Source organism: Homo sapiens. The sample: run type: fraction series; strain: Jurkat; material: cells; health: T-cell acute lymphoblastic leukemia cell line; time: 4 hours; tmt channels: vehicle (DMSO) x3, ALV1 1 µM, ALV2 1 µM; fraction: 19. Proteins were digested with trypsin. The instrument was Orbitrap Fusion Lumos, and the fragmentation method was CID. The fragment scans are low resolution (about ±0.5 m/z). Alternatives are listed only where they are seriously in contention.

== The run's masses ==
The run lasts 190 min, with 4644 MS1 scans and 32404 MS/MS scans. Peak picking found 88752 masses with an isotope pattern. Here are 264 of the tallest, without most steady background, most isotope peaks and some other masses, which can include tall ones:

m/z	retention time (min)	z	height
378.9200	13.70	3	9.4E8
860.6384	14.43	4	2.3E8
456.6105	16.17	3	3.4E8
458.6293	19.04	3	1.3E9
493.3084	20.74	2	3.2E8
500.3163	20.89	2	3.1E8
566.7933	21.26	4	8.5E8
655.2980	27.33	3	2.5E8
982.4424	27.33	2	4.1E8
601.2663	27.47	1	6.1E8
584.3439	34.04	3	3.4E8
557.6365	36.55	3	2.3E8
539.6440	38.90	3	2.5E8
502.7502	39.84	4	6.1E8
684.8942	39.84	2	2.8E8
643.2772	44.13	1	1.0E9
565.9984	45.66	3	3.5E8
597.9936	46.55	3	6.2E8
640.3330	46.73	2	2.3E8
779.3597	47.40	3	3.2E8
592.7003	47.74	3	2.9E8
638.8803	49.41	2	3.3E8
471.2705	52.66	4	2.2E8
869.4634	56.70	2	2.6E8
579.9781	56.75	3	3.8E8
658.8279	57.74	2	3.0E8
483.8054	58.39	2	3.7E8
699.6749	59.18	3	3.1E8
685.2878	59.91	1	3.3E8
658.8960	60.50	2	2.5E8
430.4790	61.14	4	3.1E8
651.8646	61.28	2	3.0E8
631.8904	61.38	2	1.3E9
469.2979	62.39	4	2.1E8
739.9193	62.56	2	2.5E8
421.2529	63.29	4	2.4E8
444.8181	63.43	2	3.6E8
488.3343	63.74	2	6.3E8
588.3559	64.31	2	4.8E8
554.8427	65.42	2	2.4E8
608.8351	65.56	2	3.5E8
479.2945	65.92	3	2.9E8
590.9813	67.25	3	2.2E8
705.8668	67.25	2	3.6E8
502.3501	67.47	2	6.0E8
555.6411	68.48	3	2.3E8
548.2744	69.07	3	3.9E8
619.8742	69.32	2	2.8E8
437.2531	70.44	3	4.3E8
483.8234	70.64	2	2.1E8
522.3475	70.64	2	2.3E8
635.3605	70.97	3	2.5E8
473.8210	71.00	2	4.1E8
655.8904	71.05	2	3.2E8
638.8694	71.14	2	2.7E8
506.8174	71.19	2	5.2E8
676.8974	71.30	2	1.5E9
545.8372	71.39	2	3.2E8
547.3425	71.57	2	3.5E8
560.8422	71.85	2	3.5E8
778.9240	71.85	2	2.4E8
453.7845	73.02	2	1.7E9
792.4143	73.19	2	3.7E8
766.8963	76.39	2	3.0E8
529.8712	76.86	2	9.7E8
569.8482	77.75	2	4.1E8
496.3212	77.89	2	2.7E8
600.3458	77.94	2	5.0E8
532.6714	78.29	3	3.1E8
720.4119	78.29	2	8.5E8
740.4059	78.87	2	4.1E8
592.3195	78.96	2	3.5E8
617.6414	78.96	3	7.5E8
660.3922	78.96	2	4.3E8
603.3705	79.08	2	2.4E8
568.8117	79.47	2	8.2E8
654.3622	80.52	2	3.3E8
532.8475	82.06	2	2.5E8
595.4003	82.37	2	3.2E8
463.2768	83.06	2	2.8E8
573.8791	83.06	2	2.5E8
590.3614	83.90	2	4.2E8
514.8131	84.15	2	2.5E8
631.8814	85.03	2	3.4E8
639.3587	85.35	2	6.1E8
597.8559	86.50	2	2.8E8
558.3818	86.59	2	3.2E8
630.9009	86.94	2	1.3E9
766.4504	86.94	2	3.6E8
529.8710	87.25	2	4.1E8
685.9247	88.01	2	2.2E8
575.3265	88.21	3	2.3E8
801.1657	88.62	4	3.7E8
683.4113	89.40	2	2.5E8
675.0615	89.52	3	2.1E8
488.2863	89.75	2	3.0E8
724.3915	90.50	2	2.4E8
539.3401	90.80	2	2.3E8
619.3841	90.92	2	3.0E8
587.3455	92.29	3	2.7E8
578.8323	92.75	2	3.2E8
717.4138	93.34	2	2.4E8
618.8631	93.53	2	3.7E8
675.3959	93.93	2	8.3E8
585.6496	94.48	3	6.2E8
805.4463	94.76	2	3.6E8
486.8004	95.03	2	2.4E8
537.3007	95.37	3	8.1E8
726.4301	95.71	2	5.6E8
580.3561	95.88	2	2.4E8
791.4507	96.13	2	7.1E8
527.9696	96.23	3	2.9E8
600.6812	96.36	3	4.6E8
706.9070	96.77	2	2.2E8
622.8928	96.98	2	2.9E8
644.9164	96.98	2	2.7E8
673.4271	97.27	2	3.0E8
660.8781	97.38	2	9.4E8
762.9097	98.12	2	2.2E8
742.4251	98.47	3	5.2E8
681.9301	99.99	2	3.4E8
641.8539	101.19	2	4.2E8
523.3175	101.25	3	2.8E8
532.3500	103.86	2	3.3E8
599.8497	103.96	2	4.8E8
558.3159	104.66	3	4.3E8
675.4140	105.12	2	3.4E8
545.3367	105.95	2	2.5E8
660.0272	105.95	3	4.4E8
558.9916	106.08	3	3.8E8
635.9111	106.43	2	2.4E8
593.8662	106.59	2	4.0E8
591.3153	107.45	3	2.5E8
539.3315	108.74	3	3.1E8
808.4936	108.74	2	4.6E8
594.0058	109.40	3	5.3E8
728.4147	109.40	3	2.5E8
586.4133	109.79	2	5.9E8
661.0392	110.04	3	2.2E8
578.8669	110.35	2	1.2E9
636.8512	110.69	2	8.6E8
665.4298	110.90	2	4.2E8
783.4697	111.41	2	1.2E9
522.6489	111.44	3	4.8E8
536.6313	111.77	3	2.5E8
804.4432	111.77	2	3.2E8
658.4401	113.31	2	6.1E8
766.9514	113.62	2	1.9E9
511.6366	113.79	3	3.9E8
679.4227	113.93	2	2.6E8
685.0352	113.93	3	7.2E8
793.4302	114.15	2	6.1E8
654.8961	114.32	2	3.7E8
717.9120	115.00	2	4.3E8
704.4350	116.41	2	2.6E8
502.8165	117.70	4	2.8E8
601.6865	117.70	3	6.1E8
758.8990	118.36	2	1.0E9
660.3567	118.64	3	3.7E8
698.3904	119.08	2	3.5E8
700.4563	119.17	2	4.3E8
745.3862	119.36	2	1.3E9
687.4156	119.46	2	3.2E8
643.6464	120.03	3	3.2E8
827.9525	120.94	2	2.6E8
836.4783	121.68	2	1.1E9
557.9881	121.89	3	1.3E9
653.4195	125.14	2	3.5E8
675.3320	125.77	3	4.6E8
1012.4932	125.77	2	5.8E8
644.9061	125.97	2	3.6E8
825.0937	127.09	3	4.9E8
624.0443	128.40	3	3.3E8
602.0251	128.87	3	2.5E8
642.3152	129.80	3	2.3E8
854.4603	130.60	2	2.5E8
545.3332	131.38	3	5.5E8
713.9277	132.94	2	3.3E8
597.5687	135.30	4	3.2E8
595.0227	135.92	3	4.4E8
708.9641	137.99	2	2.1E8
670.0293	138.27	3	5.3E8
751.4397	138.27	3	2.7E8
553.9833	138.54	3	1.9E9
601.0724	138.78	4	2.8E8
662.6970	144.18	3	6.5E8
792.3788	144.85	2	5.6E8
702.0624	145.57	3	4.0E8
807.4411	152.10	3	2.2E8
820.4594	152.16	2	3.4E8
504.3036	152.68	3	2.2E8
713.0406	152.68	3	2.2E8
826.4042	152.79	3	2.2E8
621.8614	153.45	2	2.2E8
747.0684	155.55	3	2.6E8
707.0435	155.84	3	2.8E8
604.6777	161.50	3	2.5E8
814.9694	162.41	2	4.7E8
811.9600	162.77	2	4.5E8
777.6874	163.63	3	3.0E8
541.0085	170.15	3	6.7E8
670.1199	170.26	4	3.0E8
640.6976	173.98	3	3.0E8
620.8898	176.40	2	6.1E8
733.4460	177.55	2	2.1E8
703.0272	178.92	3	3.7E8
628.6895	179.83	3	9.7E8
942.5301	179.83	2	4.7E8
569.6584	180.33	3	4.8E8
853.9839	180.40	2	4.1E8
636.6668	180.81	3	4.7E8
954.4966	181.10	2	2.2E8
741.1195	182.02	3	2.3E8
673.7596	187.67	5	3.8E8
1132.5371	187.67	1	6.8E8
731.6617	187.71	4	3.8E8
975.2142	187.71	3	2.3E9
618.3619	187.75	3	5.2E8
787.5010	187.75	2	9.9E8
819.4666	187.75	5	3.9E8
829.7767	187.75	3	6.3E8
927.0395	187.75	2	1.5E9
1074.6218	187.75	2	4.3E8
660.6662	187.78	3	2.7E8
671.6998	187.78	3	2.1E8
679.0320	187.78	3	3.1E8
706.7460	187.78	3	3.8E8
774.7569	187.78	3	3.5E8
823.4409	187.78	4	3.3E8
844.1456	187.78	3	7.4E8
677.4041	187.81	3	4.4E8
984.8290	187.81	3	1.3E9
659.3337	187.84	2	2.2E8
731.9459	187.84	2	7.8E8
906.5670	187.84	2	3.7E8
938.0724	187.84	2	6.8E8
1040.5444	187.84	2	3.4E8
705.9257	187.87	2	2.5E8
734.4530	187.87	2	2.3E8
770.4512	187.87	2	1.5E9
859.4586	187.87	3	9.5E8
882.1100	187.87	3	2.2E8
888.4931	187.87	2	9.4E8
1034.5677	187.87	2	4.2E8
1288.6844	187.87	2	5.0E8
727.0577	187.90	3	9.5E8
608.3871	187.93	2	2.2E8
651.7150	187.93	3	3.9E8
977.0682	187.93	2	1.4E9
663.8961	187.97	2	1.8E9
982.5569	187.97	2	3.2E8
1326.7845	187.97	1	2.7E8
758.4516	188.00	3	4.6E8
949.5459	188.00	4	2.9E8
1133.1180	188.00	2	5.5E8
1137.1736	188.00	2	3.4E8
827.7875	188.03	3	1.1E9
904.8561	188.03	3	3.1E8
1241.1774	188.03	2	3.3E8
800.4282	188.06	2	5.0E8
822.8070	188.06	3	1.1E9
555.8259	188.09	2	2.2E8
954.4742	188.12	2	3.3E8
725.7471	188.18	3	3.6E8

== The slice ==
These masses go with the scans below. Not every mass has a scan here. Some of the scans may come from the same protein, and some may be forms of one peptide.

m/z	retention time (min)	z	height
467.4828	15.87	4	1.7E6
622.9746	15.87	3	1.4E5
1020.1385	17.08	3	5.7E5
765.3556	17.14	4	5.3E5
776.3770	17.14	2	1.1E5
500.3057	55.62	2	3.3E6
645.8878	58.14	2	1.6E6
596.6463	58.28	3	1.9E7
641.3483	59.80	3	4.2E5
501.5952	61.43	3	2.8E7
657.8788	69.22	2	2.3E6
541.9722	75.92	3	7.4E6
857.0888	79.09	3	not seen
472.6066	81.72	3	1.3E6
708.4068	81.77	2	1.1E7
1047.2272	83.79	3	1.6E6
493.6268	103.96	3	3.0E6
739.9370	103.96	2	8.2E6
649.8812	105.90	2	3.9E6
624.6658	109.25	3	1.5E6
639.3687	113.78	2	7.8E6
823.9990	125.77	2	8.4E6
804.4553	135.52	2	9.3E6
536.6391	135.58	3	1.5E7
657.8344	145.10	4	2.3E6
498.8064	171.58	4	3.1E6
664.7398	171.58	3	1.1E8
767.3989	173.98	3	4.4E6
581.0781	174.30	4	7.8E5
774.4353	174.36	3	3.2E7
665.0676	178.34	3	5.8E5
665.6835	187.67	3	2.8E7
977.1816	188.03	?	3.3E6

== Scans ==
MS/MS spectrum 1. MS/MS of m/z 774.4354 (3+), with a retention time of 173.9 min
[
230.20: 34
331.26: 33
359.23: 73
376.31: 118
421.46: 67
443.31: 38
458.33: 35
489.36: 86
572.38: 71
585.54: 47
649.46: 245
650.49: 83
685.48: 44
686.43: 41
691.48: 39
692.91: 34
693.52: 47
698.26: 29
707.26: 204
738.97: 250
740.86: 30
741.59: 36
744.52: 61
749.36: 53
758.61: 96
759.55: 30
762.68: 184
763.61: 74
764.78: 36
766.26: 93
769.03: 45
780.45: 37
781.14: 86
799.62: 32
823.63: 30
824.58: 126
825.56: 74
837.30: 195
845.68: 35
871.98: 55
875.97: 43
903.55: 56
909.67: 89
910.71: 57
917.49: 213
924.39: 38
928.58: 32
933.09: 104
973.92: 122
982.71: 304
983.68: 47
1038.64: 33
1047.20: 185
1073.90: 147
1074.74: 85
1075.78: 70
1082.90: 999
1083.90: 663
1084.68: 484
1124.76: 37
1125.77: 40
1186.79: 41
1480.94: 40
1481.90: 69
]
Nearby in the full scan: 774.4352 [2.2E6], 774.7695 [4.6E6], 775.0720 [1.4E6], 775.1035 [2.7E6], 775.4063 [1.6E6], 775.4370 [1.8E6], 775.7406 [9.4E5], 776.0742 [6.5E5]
Sequence: [TMT6plex]-EVNLRPQMSQFLC[Carbamidomethyl]LK[TMT6plex], probability 99%
Source protein: Proto-oncogene vav (VAV1, P15498)
Assigned peaks: 376.31 -> y1, 489.36 -> y2, 649.46 -> y3, 762.68 -> y4, 909.67 -> y5, 1124.76 -> y7, 1480.94 -> y10, 740.86 -> y10²⁺, 359.23 -> b1, 458.33 -> b2, 572.38 -> b3, 685.48 -> b4, 421.46 -> b5²⁺, 707.26 -> b10²⁺, 780.45 -> b11²⁺, 837.30 -> b12²⁺, 973.92 -> b14²⁺, 744.52 -> y4-H2O, 823.63 -> b5-H2O, 824.58 -> b5-NH3, 331.26 -> a1, 650.49 -> y3+i, 763.61 -> y4+i, 825.56 -> b5-NH3+i, 910.71 -> y5+i

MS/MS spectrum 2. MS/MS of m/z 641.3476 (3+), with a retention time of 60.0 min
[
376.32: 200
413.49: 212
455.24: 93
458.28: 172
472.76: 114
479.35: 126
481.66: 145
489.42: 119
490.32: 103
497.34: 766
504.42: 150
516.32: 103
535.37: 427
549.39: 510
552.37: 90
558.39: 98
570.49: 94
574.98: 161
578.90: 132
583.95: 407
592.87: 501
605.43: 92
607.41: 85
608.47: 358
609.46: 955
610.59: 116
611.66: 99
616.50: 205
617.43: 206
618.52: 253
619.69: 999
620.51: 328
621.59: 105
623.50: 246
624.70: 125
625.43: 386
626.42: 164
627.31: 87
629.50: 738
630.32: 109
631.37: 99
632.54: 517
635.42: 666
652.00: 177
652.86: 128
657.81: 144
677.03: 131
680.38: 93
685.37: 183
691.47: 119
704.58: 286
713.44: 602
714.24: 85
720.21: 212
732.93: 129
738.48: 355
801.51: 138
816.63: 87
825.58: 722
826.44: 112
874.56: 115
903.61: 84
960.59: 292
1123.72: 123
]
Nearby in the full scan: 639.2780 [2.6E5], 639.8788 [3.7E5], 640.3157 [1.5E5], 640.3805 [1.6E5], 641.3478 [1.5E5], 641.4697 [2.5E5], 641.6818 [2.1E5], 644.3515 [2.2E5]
Sequence: [TMT6plex]-LDLTGSSGHSLQPQPR, probability 99%
Source protein: Inactive glycosyltransferase 25 family member 3 (CERCAM, Q5T4B2)
Assigned peaks: 497.34 -> y4, 625.43 -> y5, 738.48 -> y6, 825.58 -> y7, 413.49 -> y7²⁺, 732.93 -> y14²⁺, 458.28 -> b2, 903.61 -> b7, 960.59 -> b8, 549.39 -> b9²⁺, 592.87 -> b10²⁺, 713.44 -> b12²⁺, 874.56 -> b15²⁺, 479.35 -> y4-H2O, 607.41 -> y5-H2O, 583.95 -> b10-H2O²⁺, 704.58 -> b12-H2O²⁺, 635.42 -> precursor-H2O³⁺, 626.42 -> y5+i, 826.44 -> y7+i

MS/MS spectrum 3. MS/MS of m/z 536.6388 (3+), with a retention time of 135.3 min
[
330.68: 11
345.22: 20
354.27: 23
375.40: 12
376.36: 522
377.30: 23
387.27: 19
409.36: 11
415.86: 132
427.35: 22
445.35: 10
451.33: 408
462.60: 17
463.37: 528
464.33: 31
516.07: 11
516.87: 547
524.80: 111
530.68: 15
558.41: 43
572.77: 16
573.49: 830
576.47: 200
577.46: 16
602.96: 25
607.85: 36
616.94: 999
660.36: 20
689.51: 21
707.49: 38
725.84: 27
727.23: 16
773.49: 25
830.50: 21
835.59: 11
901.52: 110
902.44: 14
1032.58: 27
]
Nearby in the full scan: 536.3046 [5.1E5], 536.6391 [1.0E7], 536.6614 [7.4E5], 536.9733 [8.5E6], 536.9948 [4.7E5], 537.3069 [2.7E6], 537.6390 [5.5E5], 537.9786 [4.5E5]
Sequence: [TMT6plex]-AC[Carbamidomethyl]QALGAMLSK[TMT6plex], probability 99%
Source protein: Negative elongation factor C/D (NELFCD, Q8IXH7)
Assigned peaks: 376.36 -> y1, 463.37 -> y2, 576.47 -> y3, 707.49 -> y4, 354.27 -> y4²⁺, 835.59 -> y6, 660.36 -> b4, 773.49 -> b5, 830.50 -> b6, 415.86 -> b6²⁺, 901.52 -> b7, 451.33 -> b7²⁺, 1032.58 -> b8, 516.87 -> b8²⁺, 573.49 -> b9²⁺, 616.94 -> b10²⁺, 558.41 -> y3-H2O, 689.51 -> y4-H2O, 607.85 -> b10-H2O²⁺, 377.30 -> y1+i, 464.33 -> y2+i, 577.46 -> y3+i, 902.44 -> b7+i

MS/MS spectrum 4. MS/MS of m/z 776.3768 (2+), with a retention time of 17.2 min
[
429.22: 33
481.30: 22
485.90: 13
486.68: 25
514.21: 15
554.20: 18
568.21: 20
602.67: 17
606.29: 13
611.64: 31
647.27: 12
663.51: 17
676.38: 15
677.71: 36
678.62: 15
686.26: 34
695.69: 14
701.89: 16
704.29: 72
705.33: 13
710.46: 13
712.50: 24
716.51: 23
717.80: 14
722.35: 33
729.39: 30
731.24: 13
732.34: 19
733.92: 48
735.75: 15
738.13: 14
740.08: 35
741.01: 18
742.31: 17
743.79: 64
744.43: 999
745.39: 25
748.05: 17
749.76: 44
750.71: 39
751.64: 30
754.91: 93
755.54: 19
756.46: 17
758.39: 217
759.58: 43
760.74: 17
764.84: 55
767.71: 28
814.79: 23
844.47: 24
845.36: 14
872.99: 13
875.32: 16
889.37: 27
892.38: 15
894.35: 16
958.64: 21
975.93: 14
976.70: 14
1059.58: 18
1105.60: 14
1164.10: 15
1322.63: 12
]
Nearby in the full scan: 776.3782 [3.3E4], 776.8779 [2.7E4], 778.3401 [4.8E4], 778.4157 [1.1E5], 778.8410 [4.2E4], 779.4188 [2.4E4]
Sequence: [TMT6plex]-QAM[Oxidation]SPSVAEC[Carbamidomethyl]AR, probability 90%
Source protein: E3 ubiquitin-protein ligase MYCBP2 (MYCBP2, O75592)
Assigned peaks: 889.37 -> y8, 429.22 -> b2, 958.64 -> y9-H2O

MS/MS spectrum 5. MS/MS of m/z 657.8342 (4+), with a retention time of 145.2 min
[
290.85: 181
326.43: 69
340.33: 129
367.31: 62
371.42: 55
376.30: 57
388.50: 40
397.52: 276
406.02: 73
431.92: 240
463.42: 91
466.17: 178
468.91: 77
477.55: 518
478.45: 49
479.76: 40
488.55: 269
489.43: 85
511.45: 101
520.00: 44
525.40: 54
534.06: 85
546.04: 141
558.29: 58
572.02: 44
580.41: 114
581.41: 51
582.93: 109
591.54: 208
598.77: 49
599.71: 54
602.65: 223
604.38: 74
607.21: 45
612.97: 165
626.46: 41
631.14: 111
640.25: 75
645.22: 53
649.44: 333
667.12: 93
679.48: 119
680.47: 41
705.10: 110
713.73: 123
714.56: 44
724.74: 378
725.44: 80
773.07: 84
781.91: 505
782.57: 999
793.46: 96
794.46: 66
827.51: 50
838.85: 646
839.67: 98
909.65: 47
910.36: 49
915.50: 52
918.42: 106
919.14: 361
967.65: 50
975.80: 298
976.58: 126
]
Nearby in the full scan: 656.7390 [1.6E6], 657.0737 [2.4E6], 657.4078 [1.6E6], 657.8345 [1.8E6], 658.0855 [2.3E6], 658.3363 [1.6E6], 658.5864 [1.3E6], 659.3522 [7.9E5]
Sequence: [TMT6plex]-HVNVNC[Carbamidomethyl]LDDELDSFHDLK[TMT6plex], probability 99%
Source protein: Coiled-coil domain-containing protein 138 (CCDC138, Q96M89)
Assigned peaks: 376.30 -> y1, 604.38 -> y3, 371.42 -> y4²⁺, 488.55 -> y6²⁺, 546.04 -> y7²⁺, 602.65 -> y8²⁺, 667.12 -> y9²⁺, 724.74 -> y10²⁺, 781.91 -> y11²⁺, 838.85 -> y12²⁺, 918.42 -> y13²⁺, 612.97 -> y13³⁺, 367.31 -> b1, 466.17 -> b2, 580.41 -> b3, 290.85 -> b3²⁺, 679.48 -> b4, 340.33 -> b4²⁺, 793.46 -> b5, 397.52 -> b5²⁺, 477.55 -> b6²⁺, 534.06 -> b7²⁺, 591.54 -> b8²⁺, 713.73 -> b10²⁺, 827.51 -> b12²⁺, 773.07 -> y11-H2O²⁺, 975.80 -> y14²⁺ or y6, 581.41 -> b3+i, 680.47 -> b4+i

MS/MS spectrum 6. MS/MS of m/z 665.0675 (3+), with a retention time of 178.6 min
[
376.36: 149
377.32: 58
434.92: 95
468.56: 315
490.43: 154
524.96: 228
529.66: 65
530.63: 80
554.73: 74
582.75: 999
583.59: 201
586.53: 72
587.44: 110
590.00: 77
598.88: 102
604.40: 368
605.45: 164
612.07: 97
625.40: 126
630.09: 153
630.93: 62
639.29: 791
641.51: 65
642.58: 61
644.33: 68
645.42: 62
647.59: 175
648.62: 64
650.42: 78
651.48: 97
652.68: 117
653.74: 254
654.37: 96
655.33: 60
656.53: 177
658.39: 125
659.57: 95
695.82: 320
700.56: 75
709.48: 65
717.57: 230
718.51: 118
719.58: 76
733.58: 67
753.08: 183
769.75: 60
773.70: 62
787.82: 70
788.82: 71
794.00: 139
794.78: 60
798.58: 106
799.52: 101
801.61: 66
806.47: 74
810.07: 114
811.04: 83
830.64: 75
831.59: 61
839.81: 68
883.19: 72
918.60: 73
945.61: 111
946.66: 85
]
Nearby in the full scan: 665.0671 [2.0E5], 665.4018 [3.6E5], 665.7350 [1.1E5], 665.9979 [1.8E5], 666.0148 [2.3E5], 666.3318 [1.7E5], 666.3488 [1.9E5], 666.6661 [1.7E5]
Sequence: [TMT6plex]-LVN[Deamidated]LQHLDLLNNK[TMT6plex], probability 50%; else [TMT6plex]-LVNLQ[Deamidated]HLDLLNNK[TMT6plex], probability 40%
Source protein: Leucine-rich repeat-containing protein 59 (LRRC59, Q96AG4)
Assigned peaks, assuming the first: 376.36 -> y1, 490.43 -> y2, 604.40 -> y3, 717.57 -> y4, 830.64 -> y5, 945.61 -> y6, 798.58 -> b5, 468.56 -> b6²⁺, 524.96 -> b7²⁺, 582.75 -> b8²⁺, 639.29 -> b9²⁺, 695.82 -> b10²⁺, 587.44 -> y3-NH3, 918.60 -> b6-NH3, 630.09 -> b9-H2O²⁺, 605.45 -> y3+i, 718.51 -> y4+i, 946.66 -> y6+i

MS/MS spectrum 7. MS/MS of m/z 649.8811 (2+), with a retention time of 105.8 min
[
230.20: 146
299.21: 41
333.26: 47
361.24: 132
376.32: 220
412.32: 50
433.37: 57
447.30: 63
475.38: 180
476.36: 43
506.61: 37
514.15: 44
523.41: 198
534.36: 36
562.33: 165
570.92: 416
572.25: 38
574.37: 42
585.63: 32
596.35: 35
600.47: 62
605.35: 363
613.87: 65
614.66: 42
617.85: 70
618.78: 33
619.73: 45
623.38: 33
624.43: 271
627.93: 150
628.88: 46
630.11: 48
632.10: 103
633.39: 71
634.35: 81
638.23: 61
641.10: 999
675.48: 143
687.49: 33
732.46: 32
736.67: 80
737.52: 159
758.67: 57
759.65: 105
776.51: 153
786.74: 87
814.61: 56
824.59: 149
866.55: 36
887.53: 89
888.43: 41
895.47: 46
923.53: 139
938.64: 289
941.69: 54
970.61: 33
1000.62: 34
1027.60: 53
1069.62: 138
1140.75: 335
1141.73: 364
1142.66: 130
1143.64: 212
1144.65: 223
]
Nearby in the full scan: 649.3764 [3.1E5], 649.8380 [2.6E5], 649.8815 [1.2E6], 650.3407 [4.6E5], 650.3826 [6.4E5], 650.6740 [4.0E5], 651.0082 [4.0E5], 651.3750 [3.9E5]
Sequence: [TMT6plex]-MNSLTFK[TMT6plex], probability 99%
Source protein: Dedicator of cytokinesis protein 7 (DOCK7, Q96N67)
Assigned peaks: 376.32 -> y1, 523.41 -> y2, 624.43 -> y3, 737.52 -> y4, 824.59 -> y5, 938.64 -> y6, 361.24 -> b1, 475.38 -> b2, 562.33 -> b3, 675.48 -> b4, 776.51 -> b5, 923.53 -> b6, 333.26 -> a1, 447.30 -> a2, 534.36 -> a3, 641.10 -> precursor-H2O²⁺, 476.36 -> b2+i

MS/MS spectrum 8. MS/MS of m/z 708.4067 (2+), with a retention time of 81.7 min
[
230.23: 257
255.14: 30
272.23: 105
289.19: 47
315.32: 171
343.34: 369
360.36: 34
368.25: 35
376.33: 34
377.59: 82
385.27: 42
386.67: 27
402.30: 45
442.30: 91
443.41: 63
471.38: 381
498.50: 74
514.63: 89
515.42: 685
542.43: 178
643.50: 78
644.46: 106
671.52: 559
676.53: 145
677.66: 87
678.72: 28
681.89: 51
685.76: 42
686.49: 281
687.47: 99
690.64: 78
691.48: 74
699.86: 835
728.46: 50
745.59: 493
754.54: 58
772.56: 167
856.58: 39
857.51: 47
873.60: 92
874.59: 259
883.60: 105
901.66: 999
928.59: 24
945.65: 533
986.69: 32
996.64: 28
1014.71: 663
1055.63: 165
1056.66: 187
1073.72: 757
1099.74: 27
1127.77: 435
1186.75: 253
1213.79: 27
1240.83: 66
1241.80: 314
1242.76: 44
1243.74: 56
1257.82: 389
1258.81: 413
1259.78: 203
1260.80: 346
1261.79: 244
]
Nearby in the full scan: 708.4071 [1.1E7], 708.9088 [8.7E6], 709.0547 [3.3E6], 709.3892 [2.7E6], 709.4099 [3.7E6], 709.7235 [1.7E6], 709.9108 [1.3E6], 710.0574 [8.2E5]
Sequence: [TMT6plex]-LQAETELINR, probability 99%
Source protein: Guanine nucleotide exchange factor VAV3 (VAV3, Q9UKW4)
Assigned peaks: 289.19 -> y2, 402.30 -> y3, 515.42 -> y4, 644.46 -> y5, 745.59 -> y6, 874.59 -> y7, 945.65 -> y8, 1073.72 -> y9, 343.34 -> b1, 471.38 -> b2, 542.43 -> b3, 671.52 -> b4, 772.56 -> b5, 901.66 -> b6, 1014.71 -> b7, 1127.77 -> b8, 1241.80 -> b9, 272.23 -> y2-NH3, 385.27 -> y3-NH3, 498.50 -> y4-NH3, 728.46 -> y6-NH3, 856.58 -> y7-H2O, 857.51 -> y7-NH3, 928.59 -> y8-NH3, 1055.63 -> y9-H2O, 1056.66 -> y9-NH3, 754.54 -> b5-H2O, 883.60 -> b6-H2O, 996.64 -> b7-H2O, 315.32 -> a1, 643.50 -> a4, 873.60 -> a6, 986.69 -> a7, 1099.74 -> a8, 1213.79 -> a9, 699.86 -> precursor-H2O²⁺, 1242.76 -> b9+i

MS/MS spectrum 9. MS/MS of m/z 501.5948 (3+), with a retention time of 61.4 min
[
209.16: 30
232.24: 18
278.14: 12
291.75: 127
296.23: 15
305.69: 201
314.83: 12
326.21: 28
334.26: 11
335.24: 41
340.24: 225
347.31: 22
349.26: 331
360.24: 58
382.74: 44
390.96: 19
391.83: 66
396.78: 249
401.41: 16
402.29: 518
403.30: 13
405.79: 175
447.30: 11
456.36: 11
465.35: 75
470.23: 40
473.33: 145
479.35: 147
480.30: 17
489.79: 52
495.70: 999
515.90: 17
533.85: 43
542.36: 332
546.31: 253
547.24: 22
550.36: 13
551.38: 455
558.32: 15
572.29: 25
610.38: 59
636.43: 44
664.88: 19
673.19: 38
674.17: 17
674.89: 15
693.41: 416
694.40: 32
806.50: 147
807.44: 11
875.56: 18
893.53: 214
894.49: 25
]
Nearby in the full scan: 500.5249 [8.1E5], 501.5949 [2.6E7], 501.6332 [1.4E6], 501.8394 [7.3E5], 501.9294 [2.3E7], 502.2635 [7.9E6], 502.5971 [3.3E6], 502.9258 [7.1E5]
Sequence: [TMT6plex]-GDAHSLFWQGR, probability 99%
Source protein: Guanine nucleotide exchange factor VAV3 (VAV3, Q9UKW4)
Assigned peaks: 360.24 -> y3, 546.31 -> y4, 693.41 -> y5, 347.31 -> y5²⁺, 806.50 -> y6, 893.53 -> y7, 551.38 -> y9²⁺, 402.29 -> b2, 473.33 -> b3, 610.38 -> b4, 305.69 -> b4²⁺, 349.26 -> b5²⁺, 405.79 -> b6²⁺, 479.35 -> b7²⁺, 572.29 -> b8²⁺, 636.43 -> b9²⁺, 542.36 -> y9-H2O²⁺, 340.24 -> b5-H2O²⁺, 396.78 -> b6-H2O²⁺, 495.70 -> precursor-H2O³⁺, 403.30 -> b2+i, 547.24 -> y4+i, 694.40 -> y5+i, 807.44 -> y6+i, 894.49 -> y7+i

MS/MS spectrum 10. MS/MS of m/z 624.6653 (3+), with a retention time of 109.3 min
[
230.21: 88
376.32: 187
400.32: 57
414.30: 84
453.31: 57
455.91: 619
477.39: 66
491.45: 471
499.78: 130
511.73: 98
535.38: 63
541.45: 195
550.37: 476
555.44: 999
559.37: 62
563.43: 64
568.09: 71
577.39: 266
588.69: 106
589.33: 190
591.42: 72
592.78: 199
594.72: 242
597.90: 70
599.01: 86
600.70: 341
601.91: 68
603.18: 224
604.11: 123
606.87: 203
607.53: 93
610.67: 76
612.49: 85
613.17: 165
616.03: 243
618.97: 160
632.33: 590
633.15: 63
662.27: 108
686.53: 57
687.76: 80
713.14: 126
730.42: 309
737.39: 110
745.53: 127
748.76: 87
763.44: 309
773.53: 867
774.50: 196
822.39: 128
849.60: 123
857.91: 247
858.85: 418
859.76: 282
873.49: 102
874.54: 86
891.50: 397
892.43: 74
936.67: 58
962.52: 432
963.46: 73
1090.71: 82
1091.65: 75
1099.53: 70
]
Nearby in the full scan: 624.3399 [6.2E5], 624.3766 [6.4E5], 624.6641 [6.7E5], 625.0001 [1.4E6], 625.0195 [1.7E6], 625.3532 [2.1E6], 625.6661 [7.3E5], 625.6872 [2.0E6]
Sequence: [TMT6plex]-LAYPVHAQMPSLC[Carbamidomethyl]R, probability 99%
Source protein: Phosphatidylinositol 3-kinase regulatory subunit gamma (PIK3R3, Q92569)
Assigned peaks: 535.38 -> y4, 632.33 -> y5, 763.44 -> y6, 891.50 -> y7, 962.52 -> y8, 1099.53 -> y9, 550.37 -> y9²⁺, 400.32 -> y10³⁺, 414.30 -> b2, 577.39 -> b3, 773.53 -> b5, 455.91 -> b6²⁺, 491.45 -> b7²⁺, 555.44 -> b8²⁺, 713.14 -> b11²⁺, 849.60 -> b13²⁺, 873.49 -> y7-H2O, 541.45 -> y9-H2O²⁺, 559.37 -> b3-H2O, 618.97 -> precursor-H2O³⁺, 633.15 -> y5+i, 774.50 -> b5+i, 892.43 -> y7+i, 963.46 -> y8+i

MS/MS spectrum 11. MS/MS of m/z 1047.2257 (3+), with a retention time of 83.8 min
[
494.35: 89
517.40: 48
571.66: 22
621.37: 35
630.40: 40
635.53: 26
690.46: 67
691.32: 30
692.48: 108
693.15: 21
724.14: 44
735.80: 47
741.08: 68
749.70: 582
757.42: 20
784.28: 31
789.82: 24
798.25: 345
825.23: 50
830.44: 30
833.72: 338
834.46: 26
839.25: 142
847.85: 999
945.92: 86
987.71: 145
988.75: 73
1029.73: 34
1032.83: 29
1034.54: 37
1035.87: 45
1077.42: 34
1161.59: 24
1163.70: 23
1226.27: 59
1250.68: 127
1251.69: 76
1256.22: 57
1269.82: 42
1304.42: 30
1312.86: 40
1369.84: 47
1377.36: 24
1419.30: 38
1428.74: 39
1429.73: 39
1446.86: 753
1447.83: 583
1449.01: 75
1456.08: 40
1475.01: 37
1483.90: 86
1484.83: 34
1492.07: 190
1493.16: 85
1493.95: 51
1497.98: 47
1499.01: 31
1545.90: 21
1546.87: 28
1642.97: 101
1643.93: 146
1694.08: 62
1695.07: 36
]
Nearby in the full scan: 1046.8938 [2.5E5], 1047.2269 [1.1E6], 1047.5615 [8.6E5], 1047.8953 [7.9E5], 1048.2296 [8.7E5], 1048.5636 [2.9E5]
Sequence: [TMT6plex]-GTEIK[TMT6plex]PGQNNPVPVSETNESSIVER, probability 99%
Source protein: Adenomatous polyposis coli protein (APC, P25054)
Assigned peaks: 690.46 -> y6, 1034.54 -> y9, 1163.70 -> y10, 1250.68 -> y11, 1446.86 -> y13, 724.14 -> y13²⁺, 1545.90 -> y14, 1642.97 -> y15, 517.40 -> b3, 630.40 -> b4, 987.71 -> b5, 494.35 -> b5²⁺, 1269.82 -> b8, 635.53 -> b8²⁺, 692.48 -> b9²⁺, 1497.98 -> b10, 749.70 -> b10²⁺, 798.25 -> b11²⁺, 1694.08 -> b12, 847.85 -> b12²⁺, 945.92 -> b14²⁺, 1428.74 -> y13-H2O, 1429.73 -> y13-NH3, 691.32 -> y6+i, 988.75 -> b5+i, 1251.69 -> y11+i, 1447.83 -> y13+i, 1499.01 -> b10+i, 1695.07 -> b12+i

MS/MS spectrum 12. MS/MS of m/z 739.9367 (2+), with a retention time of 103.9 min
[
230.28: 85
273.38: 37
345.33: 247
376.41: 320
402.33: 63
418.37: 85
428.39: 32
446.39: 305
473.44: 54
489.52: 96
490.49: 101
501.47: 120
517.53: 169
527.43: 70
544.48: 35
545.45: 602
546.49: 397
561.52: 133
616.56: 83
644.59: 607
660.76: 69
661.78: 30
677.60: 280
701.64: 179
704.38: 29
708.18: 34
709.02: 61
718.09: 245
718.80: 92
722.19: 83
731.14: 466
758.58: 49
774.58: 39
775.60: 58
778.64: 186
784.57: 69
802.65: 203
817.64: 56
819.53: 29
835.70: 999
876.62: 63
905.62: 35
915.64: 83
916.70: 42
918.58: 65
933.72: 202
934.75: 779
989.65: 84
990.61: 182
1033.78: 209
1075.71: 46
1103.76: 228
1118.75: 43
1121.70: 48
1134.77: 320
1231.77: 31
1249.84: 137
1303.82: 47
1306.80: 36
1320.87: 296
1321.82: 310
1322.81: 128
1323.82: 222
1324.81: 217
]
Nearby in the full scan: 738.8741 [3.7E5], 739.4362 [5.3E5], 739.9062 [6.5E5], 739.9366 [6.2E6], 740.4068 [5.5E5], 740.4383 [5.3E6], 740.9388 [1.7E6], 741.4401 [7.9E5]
Sequence: [TMT6plex]-DTVVGTMGLK[TMT6plex], probability 99%
Source protein: NAD-dependent protein deacylase sirtuin-6 (SIRT6, Q8N6T7)
Assigned peaks: 376.41 -> y1, 489.52 -> y2, 677.60 -> y4, 778.64 -> y5, 835.70 -> y6, 934.75 -> y7, 1033.78 -> y8, 1134.77 -> y9, 345.33 -> b1, 446.39 -> b2, 545.45 -> b3, 644.59 -> b4, 701.64 -> b5, 802.65 -> b6, 933.72 -> b7, 990.61 -> b8, 1103.76 -> b9, 817.64 -> y6-H2O, 428.39 -> b2-H2O, 527.43 -> b3-H2O, 784.57 -> b6-H2O, 915.64 -> b7-H2O, 418.37 -> a2, 616.56 -> a4, 774.58 -> a6, 905.62 -> a7, 1075.71 -> a9, 517.53 -> a3 or y8²⁺, 731.14 -> precursor-H2O²⁺

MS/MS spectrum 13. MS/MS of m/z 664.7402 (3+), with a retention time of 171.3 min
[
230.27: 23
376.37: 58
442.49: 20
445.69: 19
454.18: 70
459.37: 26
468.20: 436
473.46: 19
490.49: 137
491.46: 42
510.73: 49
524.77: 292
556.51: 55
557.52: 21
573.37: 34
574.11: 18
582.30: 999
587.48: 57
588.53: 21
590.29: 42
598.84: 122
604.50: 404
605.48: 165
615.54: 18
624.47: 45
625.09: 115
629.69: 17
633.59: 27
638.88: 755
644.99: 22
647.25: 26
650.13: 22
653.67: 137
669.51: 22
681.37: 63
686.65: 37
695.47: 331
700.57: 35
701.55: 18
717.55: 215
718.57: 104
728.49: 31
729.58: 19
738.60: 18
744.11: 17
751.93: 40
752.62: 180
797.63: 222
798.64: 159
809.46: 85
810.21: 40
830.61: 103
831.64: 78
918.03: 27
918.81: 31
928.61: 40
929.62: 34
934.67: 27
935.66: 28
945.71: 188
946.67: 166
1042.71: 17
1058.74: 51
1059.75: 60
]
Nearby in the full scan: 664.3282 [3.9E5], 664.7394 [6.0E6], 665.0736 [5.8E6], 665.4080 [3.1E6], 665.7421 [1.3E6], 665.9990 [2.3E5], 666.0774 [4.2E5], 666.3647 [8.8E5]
Sequence: [TMT6plex]-LVNLQHLDLLNNK[TMT6plex], probability 99%
Source protein: Leucine-rich repeat-containing protein 59 (LRRC59, Q96AG4)
Assigned peaks: 376.37 -> y1, 490.49 -> y2, 604.50 -> y3, 717.55 -> y4, 830.61 -> y5, 945.71 -> y6, 1058.74 -> y7, 598.84 -> y8²⁺, 442.49 -> b2, 556.51 -> b3, 669.51 -> b4, 797.63 -> b5, 934.67 -> b6, 468.20 -> b6²⁺, 524.77 -> b7²⁺, 582.30 -> b8²⁺, 638.88 -> b9²⁺, 809.46 -> b12²⁺, 587.48 -> y3-NH3, 700.57 -> y4-NH3, 928.61 -> y6-NH3, 653.67 -> y9-H2O²⁺, 491.46 -> y2+i, 557.52 -> b3+i, 588.53 -> y3-NH3+i, 605.48 -> y3+i, 701.55 -> y4-NH3+i, 718.57 -> y4+i

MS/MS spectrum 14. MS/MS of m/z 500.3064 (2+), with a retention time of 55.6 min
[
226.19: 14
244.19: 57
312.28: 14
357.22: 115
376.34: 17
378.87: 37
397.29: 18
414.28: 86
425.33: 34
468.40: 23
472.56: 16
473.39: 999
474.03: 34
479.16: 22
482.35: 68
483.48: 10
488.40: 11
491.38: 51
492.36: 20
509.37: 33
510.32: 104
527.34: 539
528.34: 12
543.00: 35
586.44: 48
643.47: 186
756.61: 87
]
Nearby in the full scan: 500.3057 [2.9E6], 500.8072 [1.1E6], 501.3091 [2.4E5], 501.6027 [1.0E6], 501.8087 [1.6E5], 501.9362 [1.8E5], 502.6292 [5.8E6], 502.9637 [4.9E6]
Sequence: NELGLPK[TMT6plex], probability 90%; else NEIGLPK[TMT6plex], probability 10%
Source protein: Proto-oncogene vav (VAV1, P15498) (or a close relative)
Assigned peaks, assuming the first: 376.34 -> y1, 473.39 -> y2, 586.44 -> y3, 643.47 -> y4, 756.61 -> y5, 378.87 -> y5²⁺, 244.19 -> b2, 357.22 -> b3, 414.28 -> b4, 527.34 -> b5, 509.37 -> b5-H2O, 510.32 -> b5-NH3, 491.38 -> precursor-H2O²⁺, 528.34 -> b5+i

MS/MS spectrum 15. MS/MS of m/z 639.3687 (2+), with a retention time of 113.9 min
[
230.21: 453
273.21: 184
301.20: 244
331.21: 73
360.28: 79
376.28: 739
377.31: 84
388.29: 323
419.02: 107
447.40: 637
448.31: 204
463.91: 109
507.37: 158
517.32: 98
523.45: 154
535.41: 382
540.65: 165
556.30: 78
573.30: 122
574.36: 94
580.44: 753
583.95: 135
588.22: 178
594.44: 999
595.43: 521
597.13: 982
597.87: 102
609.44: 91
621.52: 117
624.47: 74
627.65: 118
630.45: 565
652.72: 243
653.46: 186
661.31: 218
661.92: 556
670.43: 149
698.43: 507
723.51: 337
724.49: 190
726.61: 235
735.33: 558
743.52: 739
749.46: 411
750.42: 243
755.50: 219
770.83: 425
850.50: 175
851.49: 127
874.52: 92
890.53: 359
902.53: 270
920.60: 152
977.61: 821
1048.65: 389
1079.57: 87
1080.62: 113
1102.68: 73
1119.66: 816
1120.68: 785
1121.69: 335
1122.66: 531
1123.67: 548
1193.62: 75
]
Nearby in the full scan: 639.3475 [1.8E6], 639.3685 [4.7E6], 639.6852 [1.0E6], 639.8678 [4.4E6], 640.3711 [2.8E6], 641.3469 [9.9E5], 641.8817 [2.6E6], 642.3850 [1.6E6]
Sequence: [TMT6plex]-ASFYGFK[TMT6plex], probability 99%
Source protein: E3 ubiquitin-protein ligase MYCBP2 (MYCBP2, O75592)
Assigned peaks: 376.28 -> y1, 523.45 -> y2, 580.44 -> y3, 743.52 -> y4, 890.53 -> y5, 977.61 -> y6, 301.20 -> b1, 388.29 -> b2, 535.41 -> b3, 698.43 -> b4, 755.50 -> b5, 902.53 -> b6, 517.32 -> b3-H2O, 273.21 -> a1, 360.28 -> a2, 507.37 -> a3, 670.43 -> a4, 874.52 -> a6, 630.45 -> precursor-H2O²⁺, 377.31 -> y1+i

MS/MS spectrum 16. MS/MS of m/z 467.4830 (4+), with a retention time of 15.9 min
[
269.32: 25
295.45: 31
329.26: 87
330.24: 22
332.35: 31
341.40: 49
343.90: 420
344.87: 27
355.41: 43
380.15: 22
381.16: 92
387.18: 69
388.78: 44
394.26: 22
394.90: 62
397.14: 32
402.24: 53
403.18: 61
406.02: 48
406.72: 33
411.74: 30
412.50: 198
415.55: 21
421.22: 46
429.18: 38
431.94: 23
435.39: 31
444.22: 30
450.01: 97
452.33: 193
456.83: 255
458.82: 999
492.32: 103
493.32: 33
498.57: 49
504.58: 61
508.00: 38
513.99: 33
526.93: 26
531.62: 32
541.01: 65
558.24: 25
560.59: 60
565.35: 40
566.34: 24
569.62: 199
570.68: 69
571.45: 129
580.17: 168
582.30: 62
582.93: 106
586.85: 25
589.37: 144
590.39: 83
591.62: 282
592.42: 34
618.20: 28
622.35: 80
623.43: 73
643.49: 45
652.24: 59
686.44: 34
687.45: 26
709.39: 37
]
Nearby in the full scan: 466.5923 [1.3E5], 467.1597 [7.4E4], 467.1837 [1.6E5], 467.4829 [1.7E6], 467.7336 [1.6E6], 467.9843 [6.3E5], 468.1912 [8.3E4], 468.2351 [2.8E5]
Sequence: [TMT6plex]-DGYGSPHHTPPYGPR, probability 99%
Source protein: M-phase-specific PLK1-interacting protein (MPLKIP, Q8TAP9)
Assigned peaks: 329.26 -> y3, 492.32 -> y4, 589.37 -> y5, 686.44 -> y6, 343.90 -> y6²⁺, 580.17 -> y10²⁺, 402.24 -> b2, 565.35 -> b3, 622.35 -> b4, 709.39 -> b5, 591.62 -> b9²⁺, 493.32 -> y4+i

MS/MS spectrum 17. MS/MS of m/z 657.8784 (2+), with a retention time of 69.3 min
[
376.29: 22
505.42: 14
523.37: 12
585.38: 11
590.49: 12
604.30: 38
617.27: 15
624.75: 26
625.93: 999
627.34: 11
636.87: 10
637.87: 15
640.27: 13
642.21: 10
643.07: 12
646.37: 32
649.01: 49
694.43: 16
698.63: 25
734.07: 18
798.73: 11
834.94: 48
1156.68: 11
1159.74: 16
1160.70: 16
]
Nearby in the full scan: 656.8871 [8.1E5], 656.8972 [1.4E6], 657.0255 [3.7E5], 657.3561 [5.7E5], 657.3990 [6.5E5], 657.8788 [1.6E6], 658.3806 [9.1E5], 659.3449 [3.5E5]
Sequence: [TMT6plex]-M[Oxidation]NSLTFK[TMT6plex], probability 90%
Source protein: Dedicator of cytokinesis protein 7 (DOCK7, Q96N67)
Assigned peaks: 376.29 -> y1, 523.37 -> y2, 649.01 -> precursor-H2O²⁺

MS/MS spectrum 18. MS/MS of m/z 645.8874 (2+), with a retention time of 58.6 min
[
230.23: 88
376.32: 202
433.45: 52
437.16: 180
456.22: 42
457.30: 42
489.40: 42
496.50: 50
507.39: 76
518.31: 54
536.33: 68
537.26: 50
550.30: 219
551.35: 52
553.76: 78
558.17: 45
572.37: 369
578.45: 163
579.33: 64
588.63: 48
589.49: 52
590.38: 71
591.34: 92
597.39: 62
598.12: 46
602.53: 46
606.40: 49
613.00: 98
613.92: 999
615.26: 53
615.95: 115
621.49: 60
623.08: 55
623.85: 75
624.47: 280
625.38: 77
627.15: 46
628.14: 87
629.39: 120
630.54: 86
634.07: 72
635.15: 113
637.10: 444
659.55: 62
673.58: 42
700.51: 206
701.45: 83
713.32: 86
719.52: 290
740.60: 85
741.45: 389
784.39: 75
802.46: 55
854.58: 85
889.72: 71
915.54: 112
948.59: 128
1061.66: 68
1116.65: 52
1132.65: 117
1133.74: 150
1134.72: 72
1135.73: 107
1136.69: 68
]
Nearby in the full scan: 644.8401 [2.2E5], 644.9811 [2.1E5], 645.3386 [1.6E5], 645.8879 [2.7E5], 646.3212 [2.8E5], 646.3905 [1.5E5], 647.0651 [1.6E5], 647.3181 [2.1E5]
Sequence: [TMT6plex]-LNDETIK[TMT6plex], probability 99%
Source protein: E3 ubiquitin-protein ligase MYCBP2 (MYCBP2, O75592)
Assigned peaks: 376.32 -> y1, 489.40 -> y2, 590.38 -> y3, 719.52 -> y4, 948.59 -> y6, 457.30 -> b2, 572.37 -> b3, 802.46 -> b5, 915.54 -> b6, 784.39 -> b5-H2O, 637.10 -> precursor-H2O²⁺

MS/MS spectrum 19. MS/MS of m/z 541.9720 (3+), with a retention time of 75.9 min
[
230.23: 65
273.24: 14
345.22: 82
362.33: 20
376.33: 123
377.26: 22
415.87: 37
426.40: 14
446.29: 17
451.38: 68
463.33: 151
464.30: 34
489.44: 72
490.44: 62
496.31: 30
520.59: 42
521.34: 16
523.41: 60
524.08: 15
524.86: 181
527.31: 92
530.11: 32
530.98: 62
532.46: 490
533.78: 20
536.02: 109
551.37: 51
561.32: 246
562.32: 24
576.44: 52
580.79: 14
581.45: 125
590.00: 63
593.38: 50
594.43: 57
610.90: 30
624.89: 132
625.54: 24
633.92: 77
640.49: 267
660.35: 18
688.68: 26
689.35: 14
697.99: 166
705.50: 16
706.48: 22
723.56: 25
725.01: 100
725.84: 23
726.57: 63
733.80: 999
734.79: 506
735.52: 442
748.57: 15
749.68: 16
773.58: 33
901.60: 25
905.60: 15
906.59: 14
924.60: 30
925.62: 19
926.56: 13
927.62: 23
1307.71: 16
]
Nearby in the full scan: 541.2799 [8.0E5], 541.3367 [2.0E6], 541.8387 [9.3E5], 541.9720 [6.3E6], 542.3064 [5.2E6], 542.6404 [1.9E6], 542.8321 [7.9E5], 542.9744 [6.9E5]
Relative to scan 3, this peptide measures about 16.00 Da heavier. The peaks in common include scan 3's b4, b5, b6²⁺, b7, b7²⁺, y1, y2 and y3. Moved by the same mass, divided by the ion's charge: that scan's b8²⁺ to 524.86, b9²⁺ to 581.45, b10²⁺ to 624.89, y4 to 723.56, y4²⁺ to 362.33.
Sequence: [TMT6plex]-AC[Carbamidomethyl]QALGAM[Oxidation]LSK[TMT6plex], probability 90%
Source protein: Negative elongation factor C/D (NELFCD, Q8IXH7)
Assigned peaks: 376.33 -> y1, 463.33 -> y2, 576.44 -> y3, 723.56 -> y4, 362.33 -> y4²⁺, 660.35 -> b4, 773.58 -> b5, 415.87 -> b6²⁺, 901.60 -> b7, 451.38 -> b7²⁺, 524.86 -> b8²⁺, 581.45 -> b9²⁺, 624.89 -> b10²⁺, 706.48 -> y4-NH3, 561.32 -> a3, 536.02 -> precursor-H2O³⁺, 377.26 -> y1+i, 464.30 -> y2+i

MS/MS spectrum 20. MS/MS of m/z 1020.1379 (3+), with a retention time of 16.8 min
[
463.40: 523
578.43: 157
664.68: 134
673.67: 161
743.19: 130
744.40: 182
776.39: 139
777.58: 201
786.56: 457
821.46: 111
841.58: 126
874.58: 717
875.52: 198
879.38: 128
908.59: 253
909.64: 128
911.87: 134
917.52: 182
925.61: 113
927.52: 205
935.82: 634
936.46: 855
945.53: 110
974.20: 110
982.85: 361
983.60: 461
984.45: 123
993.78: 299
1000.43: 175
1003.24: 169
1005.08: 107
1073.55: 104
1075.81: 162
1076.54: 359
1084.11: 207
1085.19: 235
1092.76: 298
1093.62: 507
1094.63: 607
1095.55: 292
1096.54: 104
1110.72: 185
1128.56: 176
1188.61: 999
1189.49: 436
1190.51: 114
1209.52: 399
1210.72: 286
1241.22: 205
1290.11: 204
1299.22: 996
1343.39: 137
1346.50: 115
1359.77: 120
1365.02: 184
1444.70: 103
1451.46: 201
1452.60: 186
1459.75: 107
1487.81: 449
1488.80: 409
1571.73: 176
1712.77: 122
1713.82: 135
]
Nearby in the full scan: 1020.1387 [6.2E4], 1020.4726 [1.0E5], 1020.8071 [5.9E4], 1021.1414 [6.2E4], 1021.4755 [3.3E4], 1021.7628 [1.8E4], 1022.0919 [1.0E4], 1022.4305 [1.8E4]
Sequence: [TMT6plex]-TLNGGSDAQDGNQPQHN[Deamidated]GESNEDSK[TMT6plex], probability 98%
Source protein: PC4 and SFRS1-interacting protein (PSIP1, O75475)
Assigned peaks: 463.40 -> y2, 578.43 -> y3, 821.46 -> y5, 908.59 -> y6, 1094.63 -> y8, 1209.52 -> y9, 1571.73 -> y12, 786.56 -> y12²⁺, 935.82 -> y15²⁺, 993.78 -> y16²⁺, 1365.02 -> y24²⁺, 874.58 -> b7, 945.53 -> b8, 1073.55 -> b9, 1188.61 -> b10, 1359.77 -> b12, 1487.81 -> b13, 744.40 -> b13²⁺, 1712.77 -> b15, 925.61 -> b16²⁺, 982.85 -> b17²⁺, 1241.22 -> b22²⁺, 777.58 -> y12-H2O²⁺, 841.58 -> y13-H2O²⁺, 1084.11 -> y18-H2O²⁺, 974.20 -> b17-H2O²⁺, 1110.72 -> b20-H2O²⁺, 875.52 -> b7+i, 909.64 -> y6+i, 1095.55 -> y8+i, 1189.49 -> b10+i, 1488.80 -> b13+i, 1713.82 -> b15+i

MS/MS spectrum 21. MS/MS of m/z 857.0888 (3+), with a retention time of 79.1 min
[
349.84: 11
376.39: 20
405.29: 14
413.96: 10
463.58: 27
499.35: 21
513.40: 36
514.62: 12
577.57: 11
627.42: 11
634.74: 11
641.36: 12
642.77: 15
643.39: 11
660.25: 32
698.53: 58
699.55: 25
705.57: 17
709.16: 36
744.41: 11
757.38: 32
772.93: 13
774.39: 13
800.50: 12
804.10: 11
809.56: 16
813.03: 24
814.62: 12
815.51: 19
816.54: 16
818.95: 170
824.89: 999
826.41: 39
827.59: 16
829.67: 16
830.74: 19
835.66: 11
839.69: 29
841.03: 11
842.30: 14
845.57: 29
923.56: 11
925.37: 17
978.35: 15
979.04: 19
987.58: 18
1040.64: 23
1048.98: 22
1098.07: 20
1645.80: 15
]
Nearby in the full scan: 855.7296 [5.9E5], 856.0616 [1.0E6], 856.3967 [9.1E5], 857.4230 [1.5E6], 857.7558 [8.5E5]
Sequence: [TMT6plex]-SLS[Phospho]QGSTNSNMLDVQGGAHK[TMT6plex], probability 40%; else [TMT6plex]-S[Phospho]LSQGSTNSNMLDVQGGAHK[TMT6plex], probability 25%; else [TMT6plex]-SLSQGS[Phospho]TNSNMLDVQGGAHK[TMT6plex], probability 15%; else [TMT6plex]-SLSQGST[Phospho]NSNMLDVQGGAHK[TMT6plex], probability 10%
Source protein: Rap guanine nucleotide exchange factor 6 (RAPGEF6, Q8TEU7)
Assigned peaks, assuming the first: 513.40 -> y2, 698.53 -> y5, 826.41 -> y6, 463.58 -> y7²⁺, 1040.64 -> y8, 709.16 -> b11²⁺, 499.35 -> b3-H3PO4, 660.25 -> b11-H3PO4²⁺, 1645.80 -> b14-H3PO4, 1048.98 -> b19-H3PO4²⁺, 824.89 -> precursor-H3PO4³⁺, 699.55 -> y5+i, 827.59 -> y6+i

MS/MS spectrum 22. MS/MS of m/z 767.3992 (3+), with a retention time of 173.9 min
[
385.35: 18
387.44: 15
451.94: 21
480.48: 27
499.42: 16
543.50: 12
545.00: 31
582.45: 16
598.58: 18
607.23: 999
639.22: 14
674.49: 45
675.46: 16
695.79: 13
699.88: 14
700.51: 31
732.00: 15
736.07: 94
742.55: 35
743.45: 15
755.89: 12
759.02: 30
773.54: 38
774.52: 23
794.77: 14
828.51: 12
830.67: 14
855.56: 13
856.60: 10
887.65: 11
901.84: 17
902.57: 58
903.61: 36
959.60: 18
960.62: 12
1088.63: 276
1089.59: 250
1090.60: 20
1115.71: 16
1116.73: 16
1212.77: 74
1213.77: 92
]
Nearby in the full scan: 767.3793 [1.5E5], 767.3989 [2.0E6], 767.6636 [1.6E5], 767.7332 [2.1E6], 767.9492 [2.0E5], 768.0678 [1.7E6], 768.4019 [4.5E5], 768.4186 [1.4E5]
Sequence: [TMT6plex]-AIEMVEGEPPYLNENPLR, probability 99%
Source protein: Serine/threonine-protein kinase PAK 2 (PAK2, Q13177) (or a close relative)
Assigned peaks: 742.55 -> y6, 1115.71 -> y9, 1212.77 -> y10, 607.23 -> y10²⁺, 674.49 -> b4, 773.54 -> b5, 902.57 -> b6, 451.94 -> b6²⁺, 480.48 -> b7²⁺, 1088.63 -> b8, 545.00 -> b8²⁺, 675.46 -> b4+i, 743.45 -> y6+i, 774.52 -> b5+i, 903.61 -> b6+i

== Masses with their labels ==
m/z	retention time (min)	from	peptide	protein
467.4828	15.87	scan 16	[TMT6plex]-DGYGSPHHTPPYGPR	MPLKIP
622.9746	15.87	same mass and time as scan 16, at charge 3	[TMT6plex]-DGYGSPHHTPPYGPR	MPLKIP
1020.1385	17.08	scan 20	[TMT6plex]-TLNGGSDAQDGNQPQHN[Deamidated]GESNEDSK[TMT6plex]	PSIP1
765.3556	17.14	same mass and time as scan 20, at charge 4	[TMT6plex]-TLNGGSDAQDGNQPQHN[Deamidated]GESNEDSK[TMT6plex]	PSIP1
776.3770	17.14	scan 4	[TMT6plex]-QAM[Oxidation]SPSVAEC[Carbamidomethyl]AR	MYCBP2
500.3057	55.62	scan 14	NELGLPK[TMT6plex]	VAV1 (or a close relative)
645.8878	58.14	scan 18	[TMT6plex]-LNDETIK[TMT6plex]	MYCBP2
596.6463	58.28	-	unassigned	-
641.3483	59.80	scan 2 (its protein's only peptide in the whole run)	[TMT6plex]-LDLTGSSGHSLQPQPR	CERCAM (rests on one peptide)
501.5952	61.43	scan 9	[TMT6plex]-GDAHSLFWQGR	VAV3
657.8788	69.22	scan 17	[TMT6plex]-M[Oxidation]NSLTFK[TMT6plex]	DOCK7
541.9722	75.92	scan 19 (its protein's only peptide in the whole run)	[TMT6plex]-AC[Carbamidomethyl]QALGAM[Oxidation]LSK[TMT6plex]	NELFCD (rests on one peptide)
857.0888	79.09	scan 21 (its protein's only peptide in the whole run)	[TMT6plex]-SLS[Phospho]QGSTNSNMLDVQGGAHK[TMT6plex] (site uncertain)	RAPGEF6 (rests on one peptide)
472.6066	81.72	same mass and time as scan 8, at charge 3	[TMT6plex]-LQAETELINR	VAV3
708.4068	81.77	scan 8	[TMT6plex]-LQAETELINR	VAV3
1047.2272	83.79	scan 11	[TMT6plex]-GTEIK[TMT6plex]PGQNNPVPVSETNESSIVER	APC
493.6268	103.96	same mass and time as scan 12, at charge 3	[TMT6plex]-DTVVGTMGLK[TMT6plex]	SIRT6
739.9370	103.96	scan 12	[TMT6plex]-DTVVGTMGLK[TMT6plex]	SIRT6
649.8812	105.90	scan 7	[TMT6plex]-MNSLTFK[TMT6plex]	DOCK7
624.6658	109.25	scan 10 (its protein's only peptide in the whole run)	[TMT6plex]-LAYPVHAQMPSLC[Carbamidomethyl]R	PIK3R3 (rests on one peptide)
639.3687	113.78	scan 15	[TMT6plex]-ASFYGFK[TMT6plex]	MYCBP2
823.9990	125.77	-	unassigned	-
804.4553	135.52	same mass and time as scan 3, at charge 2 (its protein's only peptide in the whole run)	[TMT6plex]-AC[Carbamidomethyl]QALGAMLSK[TMT6plex]	NELFCD (rests on one peptide)
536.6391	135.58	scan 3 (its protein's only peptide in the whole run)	[TMT6plex]-AC[Carbamidomethyl]QALGAMLSK[TMT6plex]	NELFCD (rests on one peptide)
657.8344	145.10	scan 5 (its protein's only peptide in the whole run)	[TMT6plex]-HVNVNC[Carbamidomethyl]LDDELDSFHDLK[TMT6plex]	CCDC138 (rests on one peptide)
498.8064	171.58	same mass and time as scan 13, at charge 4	[TMT6plex]-LVNLQHLDLLNNK[TMT6plex]	LRRC59
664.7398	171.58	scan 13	[TMT6plex]-LVNLQHLDLLNNK[TMT6plex]	LRRC59
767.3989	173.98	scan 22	[TMT6plex]-AIEMVEGEPPYLNENPLR	PAK2 (or a close relative)
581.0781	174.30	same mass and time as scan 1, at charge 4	[TMT6plex]-EVNLRPQMSQFLC[Carbamidomethyl]LK[TMT6plex]	VAV1
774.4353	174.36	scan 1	[TMT6plex]-EVNLRPQMSQFLC[Carbamidomethyl]LK[TMT6plex]	VAV1
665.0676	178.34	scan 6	[TMT6plex]-LVN[Deamidated]LQHLDLLNNK[TMT6plex] (site uncertain)	LRRC59
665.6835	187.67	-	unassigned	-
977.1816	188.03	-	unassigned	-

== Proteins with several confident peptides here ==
- Scans 1 and 14: 2 peptides of Proto-oncogene vav (VAV1, P15498). These scans cover residues 59-73 and 590-596 of its 845 residues. 1 of the peptides could also come from a close relative.
- Scans 4, 15 and 18: 3 peptides of E3 ubiquitin-protein ligase MYCBP2 (MYCBP2, O75592). These scans cover residues 2133-2139, 2517-2523 and 3021-3032 of its 4678 residues.
- Scans 8 and 9: 2 peptides of Guanine nucleotide exchange factor VAV3 (VAV3, Q9UKW4). These scans cover residues 630-640 and 680-689 of its 847 residues.